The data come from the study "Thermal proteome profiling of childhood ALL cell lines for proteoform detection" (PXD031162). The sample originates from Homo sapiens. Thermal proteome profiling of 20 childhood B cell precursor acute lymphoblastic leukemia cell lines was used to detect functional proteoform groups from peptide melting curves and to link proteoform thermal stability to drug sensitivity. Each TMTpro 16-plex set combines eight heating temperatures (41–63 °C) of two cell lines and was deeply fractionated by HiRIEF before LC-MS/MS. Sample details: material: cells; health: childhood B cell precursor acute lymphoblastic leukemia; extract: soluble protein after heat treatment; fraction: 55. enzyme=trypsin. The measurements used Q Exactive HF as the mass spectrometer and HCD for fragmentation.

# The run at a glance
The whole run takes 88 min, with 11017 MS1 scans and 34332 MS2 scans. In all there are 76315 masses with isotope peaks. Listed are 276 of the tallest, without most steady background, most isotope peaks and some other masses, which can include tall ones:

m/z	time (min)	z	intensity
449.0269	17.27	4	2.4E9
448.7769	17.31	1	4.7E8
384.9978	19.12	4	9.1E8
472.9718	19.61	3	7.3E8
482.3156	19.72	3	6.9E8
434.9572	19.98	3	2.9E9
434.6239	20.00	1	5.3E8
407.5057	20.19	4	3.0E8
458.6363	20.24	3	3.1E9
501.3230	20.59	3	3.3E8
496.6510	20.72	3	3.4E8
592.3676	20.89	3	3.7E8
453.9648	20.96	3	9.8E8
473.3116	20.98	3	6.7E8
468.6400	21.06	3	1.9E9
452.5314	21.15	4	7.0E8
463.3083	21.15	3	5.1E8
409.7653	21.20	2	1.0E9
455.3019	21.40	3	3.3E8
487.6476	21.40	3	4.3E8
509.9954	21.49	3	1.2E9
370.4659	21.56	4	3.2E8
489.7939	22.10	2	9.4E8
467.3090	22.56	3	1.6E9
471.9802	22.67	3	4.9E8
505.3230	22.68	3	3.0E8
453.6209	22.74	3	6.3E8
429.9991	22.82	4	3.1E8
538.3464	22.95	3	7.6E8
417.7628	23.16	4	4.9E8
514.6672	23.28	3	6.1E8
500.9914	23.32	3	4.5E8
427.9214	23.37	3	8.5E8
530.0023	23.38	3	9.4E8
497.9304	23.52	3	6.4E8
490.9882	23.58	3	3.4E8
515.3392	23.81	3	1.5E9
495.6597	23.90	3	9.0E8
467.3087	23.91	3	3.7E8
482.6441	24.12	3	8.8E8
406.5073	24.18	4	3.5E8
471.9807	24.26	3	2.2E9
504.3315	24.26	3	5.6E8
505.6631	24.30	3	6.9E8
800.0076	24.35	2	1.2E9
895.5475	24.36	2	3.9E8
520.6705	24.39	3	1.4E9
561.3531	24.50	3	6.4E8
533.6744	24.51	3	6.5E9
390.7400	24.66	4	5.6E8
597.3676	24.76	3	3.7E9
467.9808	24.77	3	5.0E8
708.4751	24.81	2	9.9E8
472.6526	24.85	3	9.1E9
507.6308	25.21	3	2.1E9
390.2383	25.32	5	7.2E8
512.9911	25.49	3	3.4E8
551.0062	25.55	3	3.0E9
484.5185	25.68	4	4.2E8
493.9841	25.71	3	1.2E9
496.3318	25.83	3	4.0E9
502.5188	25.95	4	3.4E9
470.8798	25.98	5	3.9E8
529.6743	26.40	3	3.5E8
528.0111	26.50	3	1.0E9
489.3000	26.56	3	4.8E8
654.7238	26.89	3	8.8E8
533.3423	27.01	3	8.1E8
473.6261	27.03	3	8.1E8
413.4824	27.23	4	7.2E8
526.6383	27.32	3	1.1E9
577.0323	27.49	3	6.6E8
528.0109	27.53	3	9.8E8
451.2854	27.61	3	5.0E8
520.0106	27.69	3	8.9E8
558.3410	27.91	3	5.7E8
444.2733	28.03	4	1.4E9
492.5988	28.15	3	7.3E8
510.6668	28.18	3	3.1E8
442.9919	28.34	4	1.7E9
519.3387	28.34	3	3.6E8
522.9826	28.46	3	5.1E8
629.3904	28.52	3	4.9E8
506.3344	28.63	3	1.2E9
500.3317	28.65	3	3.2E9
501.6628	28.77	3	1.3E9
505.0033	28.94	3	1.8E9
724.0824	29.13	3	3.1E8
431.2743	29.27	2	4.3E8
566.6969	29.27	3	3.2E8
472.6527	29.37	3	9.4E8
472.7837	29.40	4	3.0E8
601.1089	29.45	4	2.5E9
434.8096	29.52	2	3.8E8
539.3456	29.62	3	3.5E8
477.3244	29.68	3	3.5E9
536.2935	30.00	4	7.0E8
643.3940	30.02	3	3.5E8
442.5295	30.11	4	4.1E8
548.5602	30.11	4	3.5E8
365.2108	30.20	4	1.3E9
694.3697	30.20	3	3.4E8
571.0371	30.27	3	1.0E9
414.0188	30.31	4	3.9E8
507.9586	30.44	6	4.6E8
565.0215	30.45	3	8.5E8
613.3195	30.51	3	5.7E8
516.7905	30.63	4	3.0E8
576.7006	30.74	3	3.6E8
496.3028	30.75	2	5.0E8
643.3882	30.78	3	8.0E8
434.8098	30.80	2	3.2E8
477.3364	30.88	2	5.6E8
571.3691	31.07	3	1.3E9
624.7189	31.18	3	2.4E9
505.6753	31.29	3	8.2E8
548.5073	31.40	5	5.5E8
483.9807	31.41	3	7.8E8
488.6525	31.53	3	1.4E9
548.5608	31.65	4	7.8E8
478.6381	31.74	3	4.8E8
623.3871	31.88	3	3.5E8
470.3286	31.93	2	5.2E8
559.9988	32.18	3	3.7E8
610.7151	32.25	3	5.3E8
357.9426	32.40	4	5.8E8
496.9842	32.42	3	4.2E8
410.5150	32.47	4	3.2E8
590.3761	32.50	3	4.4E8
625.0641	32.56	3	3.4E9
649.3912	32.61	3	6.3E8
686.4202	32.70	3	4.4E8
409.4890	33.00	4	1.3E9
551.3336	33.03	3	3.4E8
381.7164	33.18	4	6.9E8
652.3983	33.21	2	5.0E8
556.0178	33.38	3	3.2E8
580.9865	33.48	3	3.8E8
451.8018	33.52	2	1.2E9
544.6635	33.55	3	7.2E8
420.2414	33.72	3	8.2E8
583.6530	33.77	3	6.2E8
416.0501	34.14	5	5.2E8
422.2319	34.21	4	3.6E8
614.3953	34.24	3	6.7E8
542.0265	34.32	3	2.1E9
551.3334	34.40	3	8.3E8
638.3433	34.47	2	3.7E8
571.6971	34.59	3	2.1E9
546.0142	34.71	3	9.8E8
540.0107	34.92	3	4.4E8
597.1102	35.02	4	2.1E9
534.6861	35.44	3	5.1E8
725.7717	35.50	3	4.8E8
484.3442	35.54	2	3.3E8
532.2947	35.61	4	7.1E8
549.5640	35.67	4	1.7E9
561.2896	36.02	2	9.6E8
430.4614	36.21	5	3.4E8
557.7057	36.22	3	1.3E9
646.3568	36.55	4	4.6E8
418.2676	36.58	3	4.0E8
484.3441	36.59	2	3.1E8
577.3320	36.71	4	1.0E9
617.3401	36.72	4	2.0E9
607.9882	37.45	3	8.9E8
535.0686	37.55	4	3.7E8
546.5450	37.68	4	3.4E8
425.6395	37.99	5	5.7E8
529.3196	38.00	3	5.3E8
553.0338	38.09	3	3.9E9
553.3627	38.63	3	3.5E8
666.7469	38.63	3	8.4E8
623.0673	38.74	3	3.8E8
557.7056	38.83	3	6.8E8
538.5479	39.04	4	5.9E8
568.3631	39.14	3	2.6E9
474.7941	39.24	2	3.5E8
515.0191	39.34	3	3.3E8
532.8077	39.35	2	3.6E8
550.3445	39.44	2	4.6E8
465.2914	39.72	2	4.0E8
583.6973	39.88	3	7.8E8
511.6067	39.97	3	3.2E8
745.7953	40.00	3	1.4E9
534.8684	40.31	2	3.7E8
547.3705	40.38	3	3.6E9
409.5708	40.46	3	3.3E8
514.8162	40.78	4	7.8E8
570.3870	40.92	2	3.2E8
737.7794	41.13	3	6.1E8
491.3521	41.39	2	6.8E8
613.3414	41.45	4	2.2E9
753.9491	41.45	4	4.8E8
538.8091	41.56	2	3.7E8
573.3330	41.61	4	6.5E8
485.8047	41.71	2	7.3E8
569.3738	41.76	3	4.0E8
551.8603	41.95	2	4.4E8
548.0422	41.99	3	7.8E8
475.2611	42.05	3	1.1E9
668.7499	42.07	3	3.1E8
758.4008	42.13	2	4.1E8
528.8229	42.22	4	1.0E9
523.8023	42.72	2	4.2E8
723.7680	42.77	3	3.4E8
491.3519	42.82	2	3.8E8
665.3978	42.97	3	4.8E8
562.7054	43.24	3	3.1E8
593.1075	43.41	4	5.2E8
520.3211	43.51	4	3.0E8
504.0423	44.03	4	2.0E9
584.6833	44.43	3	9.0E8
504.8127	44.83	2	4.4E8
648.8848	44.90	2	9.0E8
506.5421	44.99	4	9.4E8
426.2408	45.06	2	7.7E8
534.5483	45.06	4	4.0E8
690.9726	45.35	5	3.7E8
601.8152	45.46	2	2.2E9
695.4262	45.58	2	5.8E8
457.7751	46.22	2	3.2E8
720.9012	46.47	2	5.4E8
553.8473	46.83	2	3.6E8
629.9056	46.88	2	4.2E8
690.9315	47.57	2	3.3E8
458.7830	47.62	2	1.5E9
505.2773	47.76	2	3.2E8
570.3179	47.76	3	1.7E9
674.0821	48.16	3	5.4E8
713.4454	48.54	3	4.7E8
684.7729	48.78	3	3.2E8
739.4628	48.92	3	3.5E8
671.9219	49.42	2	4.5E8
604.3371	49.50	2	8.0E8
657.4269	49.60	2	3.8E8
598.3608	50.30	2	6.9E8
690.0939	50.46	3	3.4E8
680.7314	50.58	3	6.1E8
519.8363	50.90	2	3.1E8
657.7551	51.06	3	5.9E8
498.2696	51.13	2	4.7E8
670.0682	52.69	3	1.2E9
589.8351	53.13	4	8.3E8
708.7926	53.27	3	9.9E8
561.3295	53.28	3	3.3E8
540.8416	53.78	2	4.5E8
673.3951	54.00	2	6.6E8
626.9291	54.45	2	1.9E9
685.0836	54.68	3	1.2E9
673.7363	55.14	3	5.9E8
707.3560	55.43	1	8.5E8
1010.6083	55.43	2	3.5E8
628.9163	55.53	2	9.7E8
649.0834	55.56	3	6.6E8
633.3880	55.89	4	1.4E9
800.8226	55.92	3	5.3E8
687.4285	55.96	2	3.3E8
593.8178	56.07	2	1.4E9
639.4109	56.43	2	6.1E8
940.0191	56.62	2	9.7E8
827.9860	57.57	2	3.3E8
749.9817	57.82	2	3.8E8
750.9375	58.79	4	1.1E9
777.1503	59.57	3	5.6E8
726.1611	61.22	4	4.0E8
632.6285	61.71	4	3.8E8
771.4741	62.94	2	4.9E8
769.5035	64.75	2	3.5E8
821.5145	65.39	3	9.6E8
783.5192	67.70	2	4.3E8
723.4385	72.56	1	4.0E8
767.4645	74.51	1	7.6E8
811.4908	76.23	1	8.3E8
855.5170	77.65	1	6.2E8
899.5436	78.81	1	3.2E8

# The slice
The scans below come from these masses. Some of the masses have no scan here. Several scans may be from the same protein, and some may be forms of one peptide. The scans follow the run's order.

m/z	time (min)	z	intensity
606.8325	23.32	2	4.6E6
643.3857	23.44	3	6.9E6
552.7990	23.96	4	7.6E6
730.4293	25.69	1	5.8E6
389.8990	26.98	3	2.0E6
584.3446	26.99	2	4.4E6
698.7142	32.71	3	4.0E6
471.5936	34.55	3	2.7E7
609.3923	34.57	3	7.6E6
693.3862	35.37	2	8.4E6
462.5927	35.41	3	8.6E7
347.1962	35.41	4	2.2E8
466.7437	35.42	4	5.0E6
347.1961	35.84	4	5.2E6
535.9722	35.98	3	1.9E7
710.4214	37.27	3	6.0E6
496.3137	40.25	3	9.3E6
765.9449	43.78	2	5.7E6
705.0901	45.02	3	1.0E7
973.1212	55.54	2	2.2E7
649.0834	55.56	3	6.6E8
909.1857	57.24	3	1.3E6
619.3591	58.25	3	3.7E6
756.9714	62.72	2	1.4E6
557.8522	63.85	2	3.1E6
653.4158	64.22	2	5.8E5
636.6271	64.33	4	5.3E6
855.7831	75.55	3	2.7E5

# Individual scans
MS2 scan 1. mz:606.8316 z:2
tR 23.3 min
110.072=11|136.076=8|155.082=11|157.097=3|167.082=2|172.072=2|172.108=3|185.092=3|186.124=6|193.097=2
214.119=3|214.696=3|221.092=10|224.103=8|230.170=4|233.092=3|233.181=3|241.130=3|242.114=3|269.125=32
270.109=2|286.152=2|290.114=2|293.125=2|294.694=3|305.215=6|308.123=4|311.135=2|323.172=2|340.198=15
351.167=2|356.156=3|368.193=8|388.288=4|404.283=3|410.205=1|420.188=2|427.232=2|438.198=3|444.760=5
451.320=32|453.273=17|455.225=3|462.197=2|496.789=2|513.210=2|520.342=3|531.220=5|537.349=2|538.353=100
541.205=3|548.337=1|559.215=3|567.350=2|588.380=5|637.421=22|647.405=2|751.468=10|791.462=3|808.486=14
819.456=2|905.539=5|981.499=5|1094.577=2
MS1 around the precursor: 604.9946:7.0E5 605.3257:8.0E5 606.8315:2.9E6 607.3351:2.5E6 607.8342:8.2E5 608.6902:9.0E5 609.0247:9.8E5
Possible sequences:
1. YGSPGNVSK[TMTpro] (near certain, 99%)
From: Importin-7 (IPO7, O95373)
Assigned peaks: 538.353 y2+, 269.125 internal PGN, 451.320 y1+, 637.421 y3+, 453.273 y6++, 808.486 y5+, 155.082 internal PG, 221.092 b2+, 751.468 y4+, 224.103 internal GSP-H2O, 368.193 internal PGNV, 136.076 imm Y, 305.215 tag ion, 186.124 internal NV-CO, 444.760 y6-NH3++, 905.539 y6+, 308.123 b3+, 356.156 internal SPGN, 214.119 internal NV, 559.215 b6-NH3+, 242.114 internal GSP, 157.097 internal SP-CO, 520.342 y2-H2O+, 791.462 y5-NH3+, 455.225 internal PGNVS, 185.092 internal SP, 172.072 internal GN, 290.114 b3-H2O+, 462.197 b5+, 193.097 a2+, 496.789 y7++, 167.082 internal SP-H2O

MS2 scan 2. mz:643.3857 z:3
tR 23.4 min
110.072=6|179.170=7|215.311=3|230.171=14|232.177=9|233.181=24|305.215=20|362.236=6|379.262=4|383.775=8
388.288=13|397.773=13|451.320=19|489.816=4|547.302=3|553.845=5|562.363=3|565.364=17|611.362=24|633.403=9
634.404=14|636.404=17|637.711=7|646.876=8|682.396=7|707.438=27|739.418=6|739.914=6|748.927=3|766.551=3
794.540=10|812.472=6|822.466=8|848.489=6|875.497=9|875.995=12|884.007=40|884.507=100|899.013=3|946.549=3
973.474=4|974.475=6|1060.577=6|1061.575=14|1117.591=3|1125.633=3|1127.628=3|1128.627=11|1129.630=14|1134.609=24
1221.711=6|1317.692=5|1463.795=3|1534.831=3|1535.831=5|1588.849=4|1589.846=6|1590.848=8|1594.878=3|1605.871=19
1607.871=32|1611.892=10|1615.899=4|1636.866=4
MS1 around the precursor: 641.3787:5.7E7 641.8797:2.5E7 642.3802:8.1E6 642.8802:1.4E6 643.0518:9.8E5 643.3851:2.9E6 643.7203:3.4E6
Possible sequences:
1. [TMTpro]-GK[TMTpro]PSQDAANK[TMTpro] (near certain, 99%)
From: Nuclear pore complex protein Nup214 (NUP214, P35658)
Assigned peaks: 707.438 y4+, 1134.609 y8+, 611.362 b6++, 305.215 tag ion, 451.320 y1+, 636.404 y3+, 565.364 y2+, 397.773 b2++, 794.540 b2+, 822.466 y5+, 646.876 b7++, 637.711 prec-NH3+++, 682.396 b8++, 362.236 b1+, 1221.711 b6+, 739.914 b9++ iso1, 739.418 b9++, 553.845 b5++, 489.816 b4++, 766.551 a2+, 1117.591 y8-NH3+

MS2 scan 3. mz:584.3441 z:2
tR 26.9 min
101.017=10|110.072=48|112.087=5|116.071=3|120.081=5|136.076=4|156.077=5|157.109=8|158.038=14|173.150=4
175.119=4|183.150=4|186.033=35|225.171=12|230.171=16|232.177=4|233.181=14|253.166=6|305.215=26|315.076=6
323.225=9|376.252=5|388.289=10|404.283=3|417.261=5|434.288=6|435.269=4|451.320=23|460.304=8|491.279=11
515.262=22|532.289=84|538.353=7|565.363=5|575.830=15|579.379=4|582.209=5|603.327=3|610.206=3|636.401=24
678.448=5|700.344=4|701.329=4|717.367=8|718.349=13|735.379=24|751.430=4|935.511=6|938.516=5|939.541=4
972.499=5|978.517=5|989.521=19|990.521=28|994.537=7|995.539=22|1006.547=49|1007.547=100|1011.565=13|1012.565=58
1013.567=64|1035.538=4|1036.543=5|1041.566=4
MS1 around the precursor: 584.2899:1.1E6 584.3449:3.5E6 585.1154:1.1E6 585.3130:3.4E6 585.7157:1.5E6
Possible sequences:
1. RLFDANK[TMTpro] (near certain, 98%)
From: Glucose-6-phosphate isomerase (GPI, P06744) (or a close relative)
Assigned peaks: 532.289 b4+, 305.215 tag ion, 636.401 y3+, 451.320 y1+, 515.262 b4-NH3+, 575.830 prec-NH3++, 717.367 b6+, 253.166 b2-NH3+, 417.261 b3+, 112.087 imm R-NH3, 565.363 y2+, 120.081 imm F, 700.344 b6-NH3+, 751.430 y4+, 603.327 b5+

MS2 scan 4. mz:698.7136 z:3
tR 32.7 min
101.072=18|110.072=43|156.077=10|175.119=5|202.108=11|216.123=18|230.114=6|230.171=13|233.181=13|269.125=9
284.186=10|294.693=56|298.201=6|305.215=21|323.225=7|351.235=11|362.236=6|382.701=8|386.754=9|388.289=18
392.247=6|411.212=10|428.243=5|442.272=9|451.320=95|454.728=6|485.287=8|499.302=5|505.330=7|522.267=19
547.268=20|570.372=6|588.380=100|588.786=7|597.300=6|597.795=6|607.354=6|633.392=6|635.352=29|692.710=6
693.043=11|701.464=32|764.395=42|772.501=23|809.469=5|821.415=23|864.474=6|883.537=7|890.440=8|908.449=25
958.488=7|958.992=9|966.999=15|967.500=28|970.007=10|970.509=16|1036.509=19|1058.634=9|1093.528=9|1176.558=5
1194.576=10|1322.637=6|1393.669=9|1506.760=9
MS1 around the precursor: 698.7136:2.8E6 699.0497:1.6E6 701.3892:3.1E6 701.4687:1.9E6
Possible sequences:
1. [TMTpro]-GC[Carbamidomethyl]LEGSQGTQALHK[TMTpro] (near certain, 99%)
From: Nuclear receptor 2C2-associated protein (NR2C2AP, Q86WQ0)
Assigned peaks: 588.380 y2+, 451.320 y1+, 294.693 y2++, 110.072 imm H, 764.395 b4+, 701.464 y3+, 635.352 b3+, 908.449 b6+, 821.415 b5+, 772.501 y4+, 305.215 tag ion, 522.267 b2+, 1036.509 b7+, 101.072 imm Q, 351.235 y3++, 693.043 prec-NH3+++, 1194.576 b9+, 1506.760 b12+, 1393.669 b11+, 442.272 y5-NH3++, 1093.528 b8+, 386.754 y4++, 1058.634 y7+, 890.440 b6-H2O+, 883.537 y5-NH3+, 692.710 prec-H2O+++, 362.236 b1+, 1322.637 b10+, 570.372 y2-H2O+, 230.114 internal TQ, 607.354 a3+, 1176.558 b9-H2O+

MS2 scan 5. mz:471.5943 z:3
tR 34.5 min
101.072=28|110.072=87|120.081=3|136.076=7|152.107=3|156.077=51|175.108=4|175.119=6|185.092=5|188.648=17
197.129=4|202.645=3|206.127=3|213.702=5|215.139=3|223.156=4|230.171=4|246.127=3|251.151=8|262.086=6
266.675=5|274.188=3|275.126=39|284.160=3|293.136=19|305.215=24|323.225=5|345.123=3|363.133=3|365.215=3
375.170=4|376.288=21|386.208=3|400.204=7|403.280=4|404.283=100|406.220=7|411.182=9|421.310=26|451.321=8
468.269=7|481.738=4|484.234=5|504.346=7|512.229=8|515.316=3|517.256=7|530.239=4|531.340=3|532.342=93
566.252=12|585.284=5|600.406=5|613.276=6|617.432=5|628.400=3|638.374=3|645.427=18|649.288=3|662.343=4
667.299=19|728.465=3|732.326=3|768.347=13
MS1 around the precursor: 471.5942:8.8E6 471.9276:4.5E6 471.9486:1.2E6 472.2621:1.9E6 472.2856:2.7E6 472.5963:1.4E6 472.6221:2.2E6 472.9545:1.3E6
Possible sequences:
1. [TMTpro]-VQLTTC[Carbamidomethyl]IHH (near certain, 99%)
From: Importin-7 (IPO7, O95373)
Assigned peaks: 404.283 b1+, 532.342 b2+, 110.072 imm H, 156.077 y1+, 275.126 y2-H2O+, 101.072 imm Q, 305.215 tag ion, 376.288 a1+, 293.136 y2+, 667.299 y5+, 645.427 b3+, 768.347 y6+, 566.252 y4+, 411.182 internal C[Carbamidomethyl]IH, 512.229 internal TC[Carbamidomethyl]IH, 251.151 internal IH, 406.220 y3+, 504.346 a2+, 262.086 internal TC[Carbamidomethyl], 617.432 a3+, 197.129 internal LT-H2O, 375.170 internal TC[Carbamidomethyl]I, 223.156 internal IH-CO, 515.316 b2-NH3+, 363.133 internal TTC[Carbamidomethyl], 628.400 b3-NH3+, 728.465 b4-H2O+, 345.123 internal TTC[Carbamidomethyl]-H2O, 649.288 y5-H2O+, 215.139 internal LT

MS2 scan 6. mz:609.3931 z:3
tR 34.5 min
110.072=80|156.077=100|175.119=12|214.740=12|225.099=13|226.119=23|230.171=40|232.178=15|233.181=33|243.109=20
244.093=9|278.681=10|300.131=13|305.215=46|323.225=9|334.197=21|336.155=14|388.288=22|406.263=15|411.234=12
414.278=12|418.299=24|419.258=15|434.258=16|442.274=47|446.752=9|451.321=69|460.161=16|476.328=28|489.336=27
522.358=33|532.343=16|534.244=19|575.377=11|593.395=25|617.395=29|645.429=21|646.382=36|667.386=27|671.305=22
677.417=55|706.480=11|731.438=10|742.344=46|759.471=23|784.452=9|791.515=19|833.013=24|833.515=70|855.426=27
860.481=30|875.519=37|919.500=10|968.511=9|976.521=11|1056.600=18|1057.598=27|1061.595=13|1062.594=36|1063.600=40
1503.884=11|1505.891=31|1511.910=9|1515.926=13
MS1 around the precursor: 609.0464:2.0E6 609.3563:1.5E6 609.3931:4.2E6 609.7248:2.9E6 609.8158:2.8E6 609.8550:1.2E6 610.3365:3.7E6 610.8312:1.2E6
Possible sequences:
1. [TMTpro]-TLK[TMTpro]PTPEK[TMTpro] (very likely, 90%)
From: Integrin alpha-8 (ITGA8, P53708)
Assigned peaks: 451.321 y1+, 677.417 y3+, 305.215 tag ion, 875.519 y5+, 476.328 b3++, 406.263 b1+, 575.377 b5++

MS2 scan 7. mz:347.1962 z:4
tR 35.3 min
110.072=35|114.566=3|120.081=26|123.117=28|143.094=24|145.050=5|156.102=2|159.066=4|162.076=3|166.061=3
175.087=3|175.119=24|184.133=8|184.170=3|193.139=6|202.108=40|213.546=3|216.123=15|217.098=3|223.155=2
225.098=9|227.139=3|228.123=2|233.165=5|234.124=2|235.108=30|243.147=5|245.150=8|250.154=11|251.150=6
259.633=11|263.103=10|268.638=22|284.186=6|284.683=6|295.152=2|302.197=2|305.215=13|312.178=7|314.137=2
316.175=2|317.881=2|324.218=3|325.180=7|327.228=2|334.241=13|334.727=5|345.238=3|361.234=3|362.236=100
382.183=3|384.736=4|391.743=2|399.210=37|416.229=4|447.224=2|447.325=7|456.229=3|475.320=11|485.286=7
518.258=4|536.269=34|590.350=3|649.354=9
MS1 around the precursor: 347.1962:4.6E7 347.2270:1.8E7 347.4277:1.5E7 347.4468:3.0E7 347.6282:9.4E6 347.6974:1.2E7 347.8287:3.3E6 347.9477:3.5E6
Possible sequences:
1. [TMTpro]-GLDFLHSHR (near certain, 99%)
From: Cyclin-dependent kinase 6 (CDK6, Q00534)
Assigned peaks: 362.236 b1+, 399.210 y3+, 110.072 imm H, 536.269 y4+, 235.108 internal DF-CO, 120.081 imm F, 175.119 y1+, 268.638 y4++, 334.241 a1+, 305.215 tag ion, 259.633 y4-H2O++, 475.320 b2+, 263.103 internal DF, 225.098 internal HS, 649.354 y5+, 312.178 y2+, 325.180 y5++, 447.325 a2+, 251.150 internal LH, 518.258 y4-H2O+, 456.229 y7++, 590.350 b3+, 382.183 y3-NH3+, 295.152 y2-NH3+, 223.155 internal LH-CO, 447.224 y7-H2O++, 316.175 y5-H2O++

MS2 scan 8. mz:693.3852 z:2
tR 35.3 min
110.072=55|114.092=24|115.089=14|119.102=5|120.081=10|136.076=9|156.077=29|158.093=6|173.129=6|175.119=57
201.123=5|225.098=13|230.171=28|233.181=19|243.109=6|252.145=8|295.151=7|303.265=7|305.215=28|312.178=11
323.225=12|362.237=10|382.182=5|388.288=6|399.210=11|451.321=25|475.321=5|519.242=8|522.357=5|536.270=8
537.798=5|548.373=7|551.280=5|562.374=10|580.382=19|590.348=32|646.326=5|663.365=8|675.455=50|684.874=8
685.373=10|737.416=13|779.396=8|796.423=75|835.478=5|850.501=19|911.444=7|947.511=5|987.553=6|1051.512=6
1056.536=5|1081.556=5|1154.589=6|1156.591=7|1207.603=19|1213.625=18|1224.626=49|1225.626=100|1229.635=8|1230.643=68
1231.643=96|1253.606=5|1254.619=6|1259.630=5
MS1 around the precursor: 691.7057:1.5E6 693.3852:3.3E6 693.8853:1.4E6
The same neutral mass as scan 7, at another charge and at about the same time. Recurring here: scan 7's b1+, b2+, b3+, y1+, y2+, y3+ and y4+.
Possible sequences:
1. [TMTpro]-GLDFLHSHR (near certain, 99%)
From: Cyclin-dependent kinase 6 (CDK6, Q00534)
Assigned peaks: 796.423 y6+, 175.119 y1+, 110.072 imm H, 590.348 b3+, 305.215 tag ion, 850.501 b5+, 737.416 b4+, 312.178 y2+, 399.210 y3+, 120.081 imm F, 362.237 b1+, 685.373 prec-NH3++ iso1, 684.874 prec-NH3++, 519.242 y4-NH3+, 779.396 y6-NH3+, 536.270 y4+, 295.151 y2-NH3+, 911.444 y7+, 987.553 b6+, 158.093 y1-NH3+, 382.182 y3-NH3+, 475.321 b2+, 537.798 b7++

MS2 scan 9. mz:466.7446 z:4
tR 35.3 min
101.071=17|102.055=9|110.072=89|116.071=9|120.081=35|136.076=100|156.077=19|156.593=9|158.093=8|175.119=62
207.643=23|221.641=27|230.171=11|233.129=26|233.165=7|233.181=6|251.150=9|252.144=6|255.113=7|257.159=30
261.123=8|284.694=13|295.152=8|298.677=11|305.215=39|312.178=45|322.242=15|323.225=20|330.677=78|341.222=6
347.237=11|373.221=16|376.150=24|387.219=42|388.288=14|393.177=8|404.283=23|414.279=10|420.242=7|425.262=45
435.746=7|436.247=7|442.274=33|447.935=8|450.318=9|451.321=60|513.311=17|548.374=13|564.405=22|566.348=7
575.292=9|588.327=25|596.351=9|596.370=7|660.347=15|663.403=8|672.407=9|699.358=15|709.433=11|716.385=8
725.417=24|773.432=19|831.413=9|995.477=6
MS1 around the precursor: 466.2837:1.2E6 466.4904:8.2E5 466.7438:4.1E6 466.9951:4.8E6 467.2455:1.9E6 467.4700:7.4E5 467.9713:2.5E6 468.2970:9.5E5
Possible sequences:
1. [TMTpro]-HAM[Oxidation]LPYDQYLHR (near certain, 99%)
From: Glucose-6-phosphate isomerase (GPI, P06744)
Assigned peaks: 136.076 imm Y, 110.072 imm H, 330.677 b3++, 175.119 y1+, 312.178 y2+, 425.262 y3+, 387.219 b4++, 305.215 tag ion, 442.274 b1+, 257.159 b2++, 221.641 b1++, 233.129 internal PY-CO, 588.327 y4+, 376.150 internal PYD, 773.432 b4+, 513.311 b2+, 101.071 imm Q, 699.358 y5-NH3+, 660.347 b3+, 709.433 b4-CH4SO+, 414.279 a1+, 831.413 y6+, 251.150 internal LH, 156.593 y2++, 596.351 b3-CH4SO+, 716.385 y5+, 295.152 y2-NH3+, 261.123 internal PY, 158.093 y1-NH3+, 436.247 b5++ iso1, 435.746 b5++

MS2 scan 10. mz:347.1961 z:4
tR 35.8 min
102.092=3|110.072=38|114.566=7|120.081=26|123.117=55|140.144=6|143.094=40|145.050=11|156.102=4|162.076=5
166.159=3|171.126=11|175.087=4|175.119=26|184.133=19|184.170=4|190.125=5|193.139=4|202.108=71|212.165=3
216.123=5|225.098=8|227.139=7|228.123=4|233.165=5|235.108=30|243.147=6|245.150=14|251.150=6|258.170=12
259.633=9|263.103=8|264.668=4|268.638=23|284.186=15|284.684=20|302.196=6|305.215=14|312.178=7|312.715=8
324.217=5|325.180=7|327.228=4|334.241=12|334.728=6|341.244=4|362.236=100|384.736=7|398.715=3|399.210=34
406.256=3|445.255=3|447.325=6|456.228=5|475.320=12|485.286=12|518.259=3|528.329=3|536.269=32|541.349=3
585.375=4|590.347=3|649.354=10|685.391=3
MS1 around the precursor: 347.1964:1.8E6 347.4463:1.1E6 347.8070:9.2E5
The same precursor as scan 7. Recurring here: that scan's y1+, y2+, y3+, y4+, y4++, y5+, y5++ and y7++.
Possible sequences:
1. [TMTpro]-GLDFLHSHR (near certain, 99%)
From: Cyclin-dependent kinase 6 (CDK6, Q00534)
Assigned peaks: 362.236 b1+, 110.072 imm H, 399.210 y3+, 536.269 y4+, 235.108 internal DF-CO, 175.119 y1+, 120.081 imm F, 268.638 y4++, 305.215 tag ion, 334.241 a1+, 475.320 b2+, 649.354 y5+, 259.633 y4-H2O++, 225.098 internal HS, 263.103 internal DF, 312.178 y2+, 325.180 y5++, 251.150 internal LH, 447.325 a2+, 456.228 y7++, 518.259 y4-H2O+, 398.715 y6++, 590.347 b3+

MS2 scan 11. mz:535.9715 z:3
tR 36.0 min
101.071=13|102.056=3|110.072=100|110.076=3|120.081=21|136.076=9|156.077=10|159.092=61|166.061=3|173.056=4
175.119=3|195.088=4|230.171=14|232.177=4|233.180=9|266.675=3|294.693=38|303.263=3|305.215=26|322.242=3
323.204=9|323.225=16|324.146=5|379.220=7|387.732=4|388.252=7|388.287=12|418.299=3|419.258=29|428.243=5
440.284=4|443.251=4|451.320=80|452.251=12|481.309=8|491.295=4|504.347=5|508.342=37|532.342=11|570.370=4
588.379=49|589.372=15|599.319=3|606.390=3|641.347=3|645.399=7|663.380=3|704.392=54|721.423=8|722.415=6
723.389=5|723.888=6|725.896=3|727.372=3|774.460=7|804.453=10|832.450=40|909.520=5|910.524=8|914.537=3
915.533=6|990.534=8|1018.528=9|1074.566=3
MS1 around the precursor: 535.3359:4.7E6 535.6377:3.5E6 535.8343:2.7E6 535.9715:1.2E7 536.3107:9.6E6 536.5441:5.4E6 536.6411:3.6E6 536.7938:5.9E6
Possible sequences:
1. [TMTpro]-NLGDQWHK[TMTpro] (near certain, 99%)
From: Ribose-5-phosphate isomerase (RPIA, P49247)
Assigned peaks: 110.072 imm H, 451.320 y1+, 159.092 imm W, 704.392 b4+, 588.379 y2+, 832.450 b5+, 294.693 y2++, 419.258 b1+, 305.215 tag ion, 101.071 imm Q, 532.342 b2+, 804.453 a5+, 1018.528 b6+, 990.534 a6+, 774.460 y3+, 379.220 y3-NH3++, 504.347 a2+, 324.146 internal WH, 443.251 y4-NH3++, 570.370 y2-H2O+, 387.732 y3++, 173.056 internal GD, 1074.566 y6+

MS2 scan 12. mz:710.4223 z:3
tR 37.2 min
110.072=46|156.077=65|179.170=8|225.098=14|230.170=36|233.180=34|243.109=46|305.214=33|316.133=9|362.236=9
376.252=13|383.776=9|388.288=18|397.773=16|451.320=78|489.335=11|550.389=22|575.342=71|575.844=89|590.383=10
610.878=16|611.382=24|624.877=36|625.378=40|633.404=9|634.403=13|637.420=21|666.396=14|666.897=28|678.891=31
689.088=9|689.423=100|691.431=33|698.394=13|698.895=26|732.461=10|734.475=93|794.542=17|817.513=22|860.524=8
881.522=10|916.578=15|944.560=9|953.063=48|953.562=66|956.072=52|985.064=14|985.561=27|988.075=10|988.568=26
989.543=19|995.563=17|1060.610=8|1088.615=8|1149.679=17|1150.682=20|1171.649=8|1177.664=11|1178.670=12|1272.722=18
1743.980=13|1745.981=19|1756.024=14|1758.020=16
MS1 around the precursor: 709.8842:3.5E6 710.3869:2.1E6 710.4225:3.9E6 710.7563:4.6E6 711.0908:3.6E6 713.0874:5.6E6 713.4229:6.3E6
Possible sequences:
1. [TMTpro]-GK[TMTpro]PE[Methyl]DVM[Oxidation]PSVK[TMTpro] (toss-up, 60%)
2. [TMTpro]-GK[TMTpro]PED[Methyl]VM[Oxidation]PSVK[TMTpro] (long shot, 30%)
From: Ubiquitin domain-containing protein UBFD1 (UBFD1, O14562)
Assigned peaks for the leading candidate: 734.475 y4+, 575.844 b5++ iso1, 451.320 y1+, 575.342 b5++, 625.378 b6++ iso1, 624.877 b6++, 305.214 tag ion, 550.389 y2+, 817.513 y5-CH4SO+, 637.420 y3+, 1150.682 b5+ iso1, 1149.679 b5+, 794.542 b2+, 397.773 b2++, 916.578 y6-CH4SO+, 698.394 b7++, 362.236 b1+, 689.088 prec-CH4SO+++

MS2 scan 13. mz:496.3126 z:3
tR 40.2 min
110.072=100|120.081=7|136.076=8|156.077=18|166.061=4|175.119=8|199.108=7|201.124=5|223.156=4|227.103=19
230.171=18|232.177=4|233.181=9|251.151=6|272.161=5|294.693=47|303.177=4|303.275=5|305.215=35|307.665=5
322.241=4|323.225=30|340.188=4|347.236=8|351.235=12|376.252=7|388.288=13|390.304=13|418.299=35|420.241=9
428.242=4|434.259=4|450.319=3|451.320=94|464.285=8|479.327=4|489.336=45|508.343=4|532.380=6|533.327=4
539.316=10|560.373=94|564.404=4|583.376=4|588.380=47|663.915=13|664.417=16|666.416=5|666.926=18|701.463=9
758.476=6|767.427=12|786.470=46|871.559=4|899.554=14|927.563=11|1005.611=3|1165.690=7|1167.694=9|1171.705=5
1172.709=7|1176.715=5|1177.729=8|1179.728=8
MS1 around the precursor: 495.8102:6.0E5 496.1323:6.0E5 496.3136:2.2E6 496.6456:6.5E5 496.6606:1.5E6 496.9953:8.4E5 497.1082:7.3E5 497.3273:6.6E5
Possible sequences:
1. [TMTpro]-IAAPELHK[TMTpro] (near certain, 99%)
From: Proline-rich protein PRCC (PRCC, Q92733)
Assigned peaks: 110.072 imm H, 451.320 y1+, 560.373 b3+, 294.693 y2++, 588.380 y2+, 786.470 b5+, 489.336 b2+, 418.299 b1+, 305.215 tag ion, 227.103 internal PE, 899.554 b6+, 390.304 a1+, 351.235 y3++, 927.563 y5+, 701.463 y3+, 464.285 y5++, 199.108 internal PE-CO, 758.476 a5+, 532.380 a3+, 251.151 internal LH, 340.188 internal PEL, 871.559 a6+, 223.156 internal LH-CO

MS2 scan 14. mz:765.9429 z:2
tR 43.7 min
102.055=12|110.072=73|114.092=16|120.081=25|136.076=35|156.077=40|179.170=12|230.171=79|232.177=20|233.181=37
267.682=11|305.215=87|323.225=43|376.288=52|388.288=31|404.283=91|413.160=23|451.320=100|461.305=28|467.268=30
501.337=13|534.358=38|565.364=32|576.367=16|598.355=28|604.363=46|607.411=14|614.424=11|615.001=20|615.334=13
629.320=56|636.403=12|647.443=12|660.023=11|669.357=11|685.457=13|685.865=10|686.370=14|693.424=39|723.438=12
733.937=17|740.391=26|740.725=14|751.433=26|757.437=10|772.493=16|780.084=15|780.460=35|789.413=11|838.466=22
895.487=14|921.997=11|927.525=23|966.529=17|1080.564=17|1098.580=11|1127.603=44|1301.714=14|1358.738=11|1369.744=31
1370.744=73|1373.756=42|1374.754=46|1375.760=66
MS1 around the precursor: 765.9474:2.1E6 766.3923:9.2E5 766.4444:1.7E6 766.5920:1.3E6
Possible sequences:
1. [TMTpro]-VGE[Methyl]FSGANK[TMTpro] (very likely, 90%)
From: Thioredoxin (TXN, P10599)
Assigned peaks: 451.320 y1+, 404.283 b1+, 305.215 tag ion, 376.288 a1+, 604.363 b3+, 1127.603 y8+, 693.424 y4+, 780.460 y5+, 565.364 y2+, 461.305 b2+, 751.433 b4+, 120.081 imm F, 927.525 y6+, 838.466 b5+, 966.529 b7+, 1080.564 b8+, 576.367 a3+, 895.487 b6+, 636.403 y3+, 723.438 a4+, 757.437 prec-NH3++

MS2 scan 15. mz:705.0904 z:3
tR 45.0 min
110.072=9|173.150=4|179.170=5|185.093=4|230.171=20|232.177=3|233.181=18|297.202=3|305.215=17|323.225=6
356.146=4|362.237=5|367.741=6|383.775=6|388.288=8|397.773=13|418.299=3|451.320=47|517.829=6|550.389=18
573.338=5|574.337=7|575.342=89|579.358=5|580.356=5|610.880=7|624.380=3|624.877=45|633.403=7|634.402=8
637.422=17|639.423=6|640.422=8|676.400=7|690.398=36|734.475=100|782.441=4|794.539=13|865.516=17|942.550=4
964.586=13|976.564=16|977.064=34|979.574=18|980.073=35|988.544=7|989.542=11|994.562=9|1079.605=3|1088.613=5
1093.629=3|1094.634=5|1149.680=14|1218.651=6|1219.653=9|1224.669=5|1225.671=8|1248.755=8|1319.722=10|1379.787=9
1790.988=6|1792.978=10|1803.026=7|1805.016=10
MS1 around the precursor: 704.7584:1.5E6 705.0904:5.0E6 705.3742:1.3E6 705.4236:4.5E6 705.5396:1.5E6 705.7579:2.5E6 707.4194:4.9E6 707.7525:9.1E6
Possible sequences:
1. [TMTpro]-GK[TMTpro]PE[Methyl]DVMPSVK[TMTpro] (very likely, 85%)
From: Ubiquitin domain-containing protein UBFD1 (UBFD1, O14562)
Assigned peaks: 734.475 y4+, 575.342 b5++, 451.320 y1+, 624.877 b6++, 690.398 b7++, 550.389 y2+, 305.215 tag ion, 637.422 y3+, 865.516 y5+, 1149.680 b5+, 794.539 b2+, 964.586 y6+, 397.773 b2++, 1319.722 y9+, 1379.787 b7+, 1248.755 b6+, 367.741 y4++, 517.829 b4++, 362.237 b1+, 185.093 internal PS, 782.441 b9++, 356.146 internal PE[Methyl]D, 1079.605 y7+

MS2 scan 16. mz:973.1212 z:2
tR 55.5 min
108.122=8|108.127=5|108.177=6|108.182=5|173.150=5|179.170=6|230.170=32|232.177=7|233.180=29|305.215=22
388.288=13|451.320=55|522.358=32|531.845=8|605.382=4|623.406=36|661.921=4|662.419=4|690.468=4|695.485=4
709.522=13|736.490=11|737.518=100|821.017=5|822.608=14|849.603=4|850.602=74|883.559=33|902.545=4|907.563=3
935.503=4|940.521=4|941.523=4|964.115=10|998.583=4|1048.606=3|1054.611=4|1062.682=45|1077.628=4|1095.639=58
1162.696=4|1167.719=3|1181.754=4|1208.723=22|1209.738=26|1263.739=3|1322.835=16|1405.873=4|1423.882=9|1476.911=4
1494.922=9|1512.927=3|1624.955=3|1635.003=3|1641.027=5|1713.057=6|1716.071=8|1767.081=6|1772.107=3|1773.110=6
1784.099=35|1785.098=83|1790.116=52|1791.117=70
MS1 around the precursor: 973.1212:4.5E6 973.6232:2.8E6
Possible sequences:
1. [TMTpro]-K[TMTpro]LPDFLTAK[TMTpro] (near certain, 99%)
From: Apoptosis inhibitor 5 (API5, Q9BZZ5)
Assigned peaks: 737.518 b1+, 850.602 b2+, 1095.639 y7+, 451.320 y1+, 1062.682 b4+, 623.406 y3+, 883.559 y5+, 522.358 y2+, 305.215 tag ion, 1208.723 y8+, 1322.835 b6+, 822.608 a2+, 709.522 a1+, 736.490 y4+, 964.115 prec-H2O++, 1423.882 b7+, 1494.922 b8+, 531.845 b4++, 605.382 b5++, 1077.628 y7-H2O+, 998.583 y6+, 1405.873 b7-H2O+, 662.419 b6++ iso1, 1476.911 b8-H2O+, 661.921 b6++

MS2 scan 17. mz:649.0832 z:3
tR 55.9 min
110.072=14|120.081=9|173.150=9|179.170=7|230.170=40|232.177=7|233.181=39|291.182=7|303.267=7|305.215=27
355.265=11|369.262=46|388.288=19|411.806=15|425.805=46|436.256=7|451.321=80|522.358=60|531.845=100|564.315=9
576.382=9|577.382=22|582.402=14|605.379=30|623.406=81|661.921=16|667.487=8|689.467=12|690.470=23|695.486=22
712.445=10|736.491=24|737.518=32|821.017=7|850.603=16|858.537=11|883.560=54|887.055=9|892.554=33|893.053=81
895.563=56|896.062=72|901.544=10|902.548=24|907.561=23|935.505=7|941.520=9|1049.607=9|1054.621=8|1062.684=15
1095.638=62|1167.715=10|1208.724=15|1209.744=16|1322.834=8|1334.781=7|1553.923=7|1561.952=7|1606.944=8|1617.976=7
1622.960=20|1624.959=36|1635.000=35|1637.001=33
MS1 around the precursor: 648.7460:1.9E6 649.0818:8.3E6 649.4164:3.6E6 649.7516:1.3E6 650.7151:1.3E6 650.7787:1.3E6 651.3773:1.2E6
The same neutral mass as scan 16, in a different charge state and at about the same time. Shared peaks include that scan's b6++, y1+, y2+, y3+, y4+, y5+, y7+ and y8+.
Possible sequences:
1. [TMTpro]-K[TMTpro]LPDFLTAK[TMTpro] (near certain, 99%)
From: Apoptosis inhibitor 5 (API5, Q9BZZ5)
Assigned peaks: 531.845 b4++, 623.406 y3+, 451.321 y1+, 1095.638 y7+, 522.358 y2+, 883.560 y5+, 369.262 b1++, 425.805 b2++, 737.518 b1+, 605.379 b5++, 305.215 tag ion, 736.491 y4+, 850.603 b2+, 1209.744 b5+, 661.921 b6++, 1208.724 y8+, 1062.684 b4+, 712.445 b7++, 120.081 imm F, 1322.834 b6+

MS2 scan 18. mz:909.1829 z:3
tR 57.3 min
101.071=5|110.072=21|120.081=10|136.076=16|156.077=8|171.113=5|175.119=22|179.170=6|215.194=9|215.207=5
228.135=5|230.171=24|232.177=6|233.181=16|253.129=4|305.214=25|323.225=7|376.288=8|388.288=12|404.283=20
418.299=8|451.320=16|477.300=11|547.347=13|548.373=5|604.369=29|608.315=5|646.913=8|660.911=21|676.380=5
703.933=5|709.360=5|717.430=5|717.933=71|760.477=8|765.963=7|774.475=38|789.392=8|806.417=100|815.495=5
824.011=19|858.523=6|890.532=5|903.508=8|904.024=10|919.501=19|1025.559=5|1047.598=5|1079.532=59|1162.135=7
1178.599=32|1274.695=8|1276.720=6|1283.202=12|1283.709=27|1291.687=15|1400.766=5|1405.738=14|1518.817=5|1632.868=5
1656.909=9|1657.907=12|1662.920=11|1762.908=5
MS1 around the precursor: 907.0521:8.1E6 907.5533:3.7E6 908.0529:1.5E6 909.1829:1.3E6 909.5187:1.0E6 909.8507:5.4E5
Possible sequences:
1. [TMTpro]-VK[TMTpro]QENLNLVC[Carbamidomethyl]IPTSFQAR (near certain, 99%)
From: Ribose-5-phosphate isomerase (RPIA, P49247)
Assigned peaks: 806.417 y7+, 717.933 b7++, 1079.532 y9+, 774.475 b8++, 1178.599 y10+, 604.369 b5++, 305.214 tag ion, 175.119 y1+, 660.911 b6++, 404.283 b1+, 824.011 b9++, 919.501 y8+, 1291.687 y11+, 1405.738 y12+, 547.347 b4++, 120.081 imm F, 904.024 b10++, 789.392 y7-NH3+, 376.288 a1+, 903.508 prec-NH3+++, 765.963 b8-NH3++, 1632.868 y14+, 608.315 y5+, 101.071 imm Q, 709.360 y6+, 1518.817 y13+, 228.135 internal NL, 815.495 b9-NH3++

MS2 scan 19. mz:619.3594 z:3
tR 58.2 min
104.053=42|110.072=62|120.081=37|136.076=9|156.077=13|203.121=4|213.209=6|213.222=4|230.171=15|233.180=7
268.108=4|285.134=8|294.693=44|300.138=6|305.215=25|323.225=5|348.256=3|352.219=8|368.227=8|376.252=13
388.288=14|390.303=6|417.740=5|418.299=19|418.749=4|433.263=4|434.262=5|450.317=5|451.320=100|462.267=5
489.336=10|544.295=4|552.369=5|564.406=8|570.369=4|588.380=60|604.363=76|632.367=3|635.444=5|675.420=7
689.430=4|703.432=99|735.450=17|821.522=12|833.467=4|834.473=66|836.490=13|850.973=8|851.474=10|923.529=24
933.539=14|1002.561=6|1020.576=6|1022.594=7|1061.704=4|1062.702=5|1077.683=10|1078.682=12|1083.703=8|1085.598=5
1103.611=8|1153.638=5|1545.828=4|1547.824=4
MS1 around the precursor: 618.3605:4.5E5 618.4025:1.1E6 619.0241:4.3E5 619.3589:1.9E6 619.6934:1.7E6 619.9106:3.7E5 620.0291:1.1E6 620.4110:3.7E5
Possible sequences:
1. [TMTpro]-ALDVMVSTFHK[TMTpro] (near certain, 99%)
From: Protein S100-A4 (S100A4, P26447)
Assigned peaks: 451.320 y1+, 703.432 b4+, 604.363 b3+, 834.473 b5+, 110.072 imm H, 588.380 y2+, 294.693 y2++, 104.053 imm M, 120.081 imm F, 305.215 tag ion, 923.529 y5+, 735.450 y3+, 933.539 b6+, 836.490 y4+, 376.252 b1+, 489.336 b2+, 368.227 y3++, 285.134 internal FH, 1103.611 b8-H2O+, 1022.594 y6+, 1002.561 b7-H2O+, 1020.576 b7+, 1153.638 y7+, 462.267 y5++, 570.369 y2-H2O+, 418.749 y4++, 348.256 a1+

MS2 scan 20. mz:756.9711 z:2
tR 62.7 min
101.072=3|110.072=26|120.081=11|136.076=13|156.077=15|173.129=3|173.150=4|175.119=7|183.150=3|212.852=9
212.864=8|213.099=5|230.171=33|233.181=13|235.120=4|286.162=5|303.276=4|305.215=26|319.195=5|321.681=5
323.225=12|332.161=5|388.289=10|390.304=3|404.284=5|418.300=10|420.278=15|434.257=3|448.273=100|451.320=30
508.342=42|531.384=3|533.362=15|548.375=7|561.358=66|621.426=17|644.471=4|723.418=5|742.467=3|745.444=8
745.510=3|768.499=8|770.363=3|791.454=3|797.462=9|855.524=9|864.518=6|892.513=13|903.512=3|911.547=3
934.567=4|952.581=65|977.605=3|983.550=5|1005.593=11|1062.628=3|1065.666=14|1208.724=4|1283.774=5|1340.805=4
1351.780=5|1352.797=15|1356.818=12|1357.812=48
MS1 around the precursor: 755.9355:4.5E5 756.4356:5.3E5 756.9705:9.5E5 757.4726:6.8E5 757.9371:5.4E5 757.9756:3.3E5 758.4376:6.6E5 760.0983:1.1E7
Possible sequences:
1. [TMTpro]-E[Methyl]LPSFLGK[TMTpro] (very likely, 90%)
From: Protein S100-A4 (S100A4, P26447)
Assigned peaks: 448.273 b1+, 561.358 b2+, 952.581 y6+, 508.342 y2+, 451.320 y1+, 305.215 tag ion, 621.426 y3+, 420.278 a1+, 533.362 a2+, 1065.666 y7+, 892.513 b5+, 120.081 imm F, 1005.593 b6+, 855.524 y5+, 768.499 y4+, 745.444 b4+, 864.518 a5+, 332.161 internal PSF, 934.567 y6-H2O+, 977.605 a6+

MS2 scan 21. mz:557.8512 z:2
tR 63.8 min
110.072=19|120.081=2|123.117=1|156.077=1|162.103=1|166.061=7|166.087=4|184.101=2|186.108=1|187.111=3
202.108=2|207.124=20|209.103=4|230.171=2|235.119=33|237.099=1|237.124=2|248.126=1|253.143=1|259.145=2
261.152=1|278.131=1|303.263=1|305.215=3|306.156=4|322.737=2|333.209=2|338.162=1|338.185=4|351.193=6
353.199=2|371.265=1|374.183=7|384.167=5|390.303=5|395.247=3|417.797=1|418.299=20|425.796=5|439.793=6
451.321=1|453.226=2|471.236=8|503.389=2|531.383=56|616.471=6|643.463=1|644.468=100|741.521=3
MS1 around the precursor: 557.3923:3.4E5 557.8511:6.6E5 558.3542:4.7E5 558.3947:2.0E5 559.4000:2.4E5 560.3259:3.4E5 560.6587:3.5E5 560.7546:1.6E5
Possible sequences:
1. [TMTpro]-LLLPHAF (near certain, 99%)
From: Proline-rich protein PRCC (PRCC, Q92733)
Assigned peaks: 644.468 b3+, 531.383 b2+, 235.119 internal PH, 207.124 internal PH-CO, 418.299 b1+, 110.072 imm H, 471.236 y4+, 374.183 y3+, 439.793 b5++, 616.471 a3+, 390.303 a1+, 306.156 internal PHA, 166.087 y1+, 209.103 internal HA, 741.521 b4+, 305.215 tag ion, 120.081 imm F, 237.124 y2+, 503.389 a2+, 453.226 y4-H2O+

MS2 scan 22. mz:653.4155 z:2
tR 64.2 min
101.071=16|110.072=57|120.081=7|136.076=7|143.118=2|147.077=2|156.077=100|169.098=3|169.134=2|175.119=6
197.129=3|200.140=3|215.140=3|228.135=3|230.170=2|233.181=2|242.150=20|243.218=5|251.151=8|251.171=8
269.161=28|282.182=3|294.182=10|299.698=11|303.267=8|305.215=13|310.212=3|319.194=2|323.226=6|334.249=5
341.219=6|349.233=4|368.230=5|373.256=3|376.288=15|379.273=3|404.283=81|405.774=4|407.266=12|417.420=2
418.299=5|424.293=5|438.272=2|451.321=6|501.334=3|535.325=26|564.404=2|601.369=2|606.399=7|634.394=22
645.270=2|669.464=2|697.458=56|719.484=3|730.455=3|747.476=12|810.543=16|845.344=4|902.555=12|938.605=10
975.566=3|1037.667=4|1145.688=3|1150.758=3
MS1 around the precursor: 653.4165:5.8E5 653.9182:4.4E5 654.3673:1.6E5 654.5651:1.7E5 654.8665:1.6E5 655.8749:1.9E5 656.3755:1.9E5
Possible sequences:
1. [TMTpro]-VPPVLQVLH (near certain, 99%)
From: Probable ATP-dependent RNA helicase DDX41 (DDX41, Q9UJV9)
Assigned peaks: 156.077 y1+, 404.283 b1+, 110.072 imm H, 697.458 b4+, 269.161 y2+, 535.325 internal PPVLQ, 634.394 internal PPVLQV, 242.150 internal LQ, 101.071 imm Q, 810.543 b5+, 376.288 a1+, 305.215 tag ion, 902.555 y8+, 407.266 internal PPVL, 294.182 internal PPV, 938.605 b6+, 251.151 y2-H2O+, 341.219 internal VLQ, 368.230 y3+, 1037.667 b7+, 501.334 b2+, 310.212 internal PVL, 1150.758 b8+, 197.129 internal PV, 200.140 internal QV-CO, 228.135 internal QV, 438.272 internal PVLQ, 669.464 a4+, 169.134 internal PV-CO

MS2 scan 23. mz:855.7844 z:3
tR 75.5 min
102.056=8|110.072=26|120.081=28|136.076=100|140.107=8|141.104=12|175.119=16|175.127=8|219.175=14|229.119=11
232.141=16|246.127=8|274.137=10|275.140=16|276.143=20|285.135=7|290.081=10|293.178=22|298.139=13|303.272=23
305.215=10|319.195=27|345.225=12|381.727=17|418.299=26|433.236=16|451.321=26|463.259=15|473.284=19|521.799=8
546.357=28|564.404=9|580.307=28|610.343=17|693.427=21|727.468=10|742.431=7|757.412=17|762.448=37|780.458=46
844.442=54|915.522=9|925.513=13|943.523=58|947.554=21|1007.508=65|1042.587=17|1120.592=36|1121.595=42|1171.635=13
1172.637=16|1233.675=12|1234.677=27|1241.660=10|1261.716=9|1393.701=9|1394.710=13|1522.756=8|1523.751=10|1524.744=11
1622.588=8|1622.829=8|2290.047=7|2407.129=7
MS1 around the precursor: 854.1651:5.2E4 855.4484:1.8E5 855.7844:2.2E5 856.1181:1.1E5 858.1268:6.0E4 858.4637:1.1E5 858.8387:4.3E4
Possible sequences:
1. [TMTpro]-LQFSYVEC[Carbamidomethyl]LLYSFHQLGR selected as M+1 (near certain, 99%)
From: Apoptosis inhibitor 5 (API5, Q9BZZ5)
Assigned peaks: 136.076 imm Y, 1007.508 y8+, 943.523 b5+, 844.442 y7+, 780.458 b4+, 1121.595 y9+ iso1, 762.448 b4-H2O+, 1120.592 y9+, 120.081 imm F, 546.357 b2+, 1234.677 y10+ iso1, 110.072 imm H, 418.299 b1+, 693.427 b3+, 473.284 y4+, 1042.587 b6+, 610.343 y5+, 757.412 y6+, 1172.637 b7+ iso1, 175.119 y1+, 232.141 y2+, 925.513 b5-H2O+, 1171.635 b7+, 1394.710 y11+ iso1, 345.225 y3+, 1233.675 y10+, 1524.744 y12+ iso2, 229.119 internal VE, 305.215 tag ion, 1523.751 y12+ iso1, 290.081 internal EC[Carbamidomethyl], 1393.701 y11+, 915.522 a5+, 102.056 imm E, 1522.756 y12+, 285.135 internal FH

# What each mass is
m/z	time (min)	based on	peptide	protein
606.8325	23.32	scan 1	YGSPGNVSK[TMTpro]	IPO7
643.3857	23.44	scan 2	[TMTpro]-GK[TMTpro]PSQDAANK[TMTpro]	NUP214
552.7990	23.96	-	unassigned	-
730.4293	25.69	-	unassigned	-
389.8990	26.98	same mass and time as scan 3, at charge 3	RLFDANK[TMTpro]	GPI (or a close relative)
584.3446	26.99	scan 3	RLFDANK[TMTpro]	GPI (or a close relative)
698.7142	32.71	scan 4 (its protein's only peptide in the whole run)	[TMTpro]-GC[Carbamidomethyl]LEGSQGTQALHK[TMTpro]	NR2C2AP (rests on one peptide)
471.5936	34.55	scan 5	[TMTpro]-VQLTTC[Carbamidomethyl]IHH	IPO7
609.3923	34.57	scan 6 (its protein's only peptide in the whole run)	[TMTpro]-TLK[TMTpro]PTPEK[TMTpro]	ITGA8 (rests on one peptide)
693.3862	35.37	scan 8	[TMTpro]-GLDFLHSHR	CDK6
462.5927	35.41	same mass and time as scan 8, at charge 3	[TMTpro]-GLDFLHSHR	CDK6
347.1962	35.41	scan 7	[TMTpro]-GLDFLHSHR	CDK6
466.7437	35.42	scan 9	[TMTpro]-HAM[Oxidation]LPYDQYLHR	GPI
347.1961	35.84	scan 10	[TMTpro]-GLDFLHSHR	CDK6
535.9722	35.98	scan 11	[TMTpro]-NLGDQWHK[TMTpro]	RPIA
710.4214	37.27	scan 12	[TMTpro]-GK[TMTpro]PE[Methyl]DVM[Oxidation]PSVK[TMTpro] (site uncertain)	UBFD1
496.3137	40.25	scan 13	[TMTpro]-IAAPELHK[TMTpro]	PRCC
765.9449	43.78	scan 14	[TMTpro]-VGE[Methyl]FSGANK[TMTpro]	TXN
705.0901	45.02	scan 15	[TMTpro]-GK[TMTpro]PE[Methyl]DVMPSVK[TMTpro]	UBFD1
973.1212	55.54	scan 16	[TMTpro]-K[TMTpro]LPDFLTAK[TMTpro]	API5
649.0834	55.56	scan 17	[TMTpro]-K[TMTpro]LPDFLTAK[TMTpro]	API5
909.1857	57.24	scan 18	[TMTpro]-VK[TMTpro]QENLNLVC[Carbamidomethyl]IPTSFQAR	RPIA
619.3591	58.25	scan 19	[TMTpro]-ALDVMVSTFHK[TMTpro]	S100A4
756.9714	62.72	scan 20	[TMTpro]-E[Methyl]LPSFLGK[TMTpro]	S100A4
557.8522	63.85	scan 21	[TMTpro]-LLLPHAF	PRCC
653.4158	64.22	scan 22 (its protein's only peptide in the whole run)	[TMTpro]-VPPVLQVLH	DDX41 (rests on one peptide)
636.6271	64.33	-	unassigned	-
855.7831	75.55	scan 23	[TMTpro]-LQFSYVEC[Carbamidomethyl]LLYSFHQLGR selected as M+1	API5

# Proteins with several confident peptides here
- Scans 1 and 5: 2 peptides of Importin-7 (IPO7, O95373). These scans cover residues 108-116 and 275-283 of its 1038 residues.
- Scans 3 and 9: 2 peptides of Glucose-6-phosphate isomerase (GPI, P06744). These scans cover residues 28-34 and 336-347 of its 558 residues. 1 of the peptides could also come from a close relative.
- Scans 11 and 18: 2 peptides of Ribose-5-phosphate isomerase (RPIA, P49247). These scans cover residues 119-136 and 204-211 of its 311 residues.
- Scans 13 and 21: 2 peptides of Proline-rich protein PRCC (PRCC, Q92733). These scans cover residues 147-154 and 198-204 of its 491 residues.
- Scans 16, 17 and 23: 2 peptides of Apoptosis inhibitor 5 (API5, Q9BZZ5). These scans cover residues 338-364 of its 524 residues.
- Scans 19 and 20: 2 peptides of Protein S100-A4 (S100A4, P26447). These scans cover residues 8-18 and 41-48 of its 101 residues.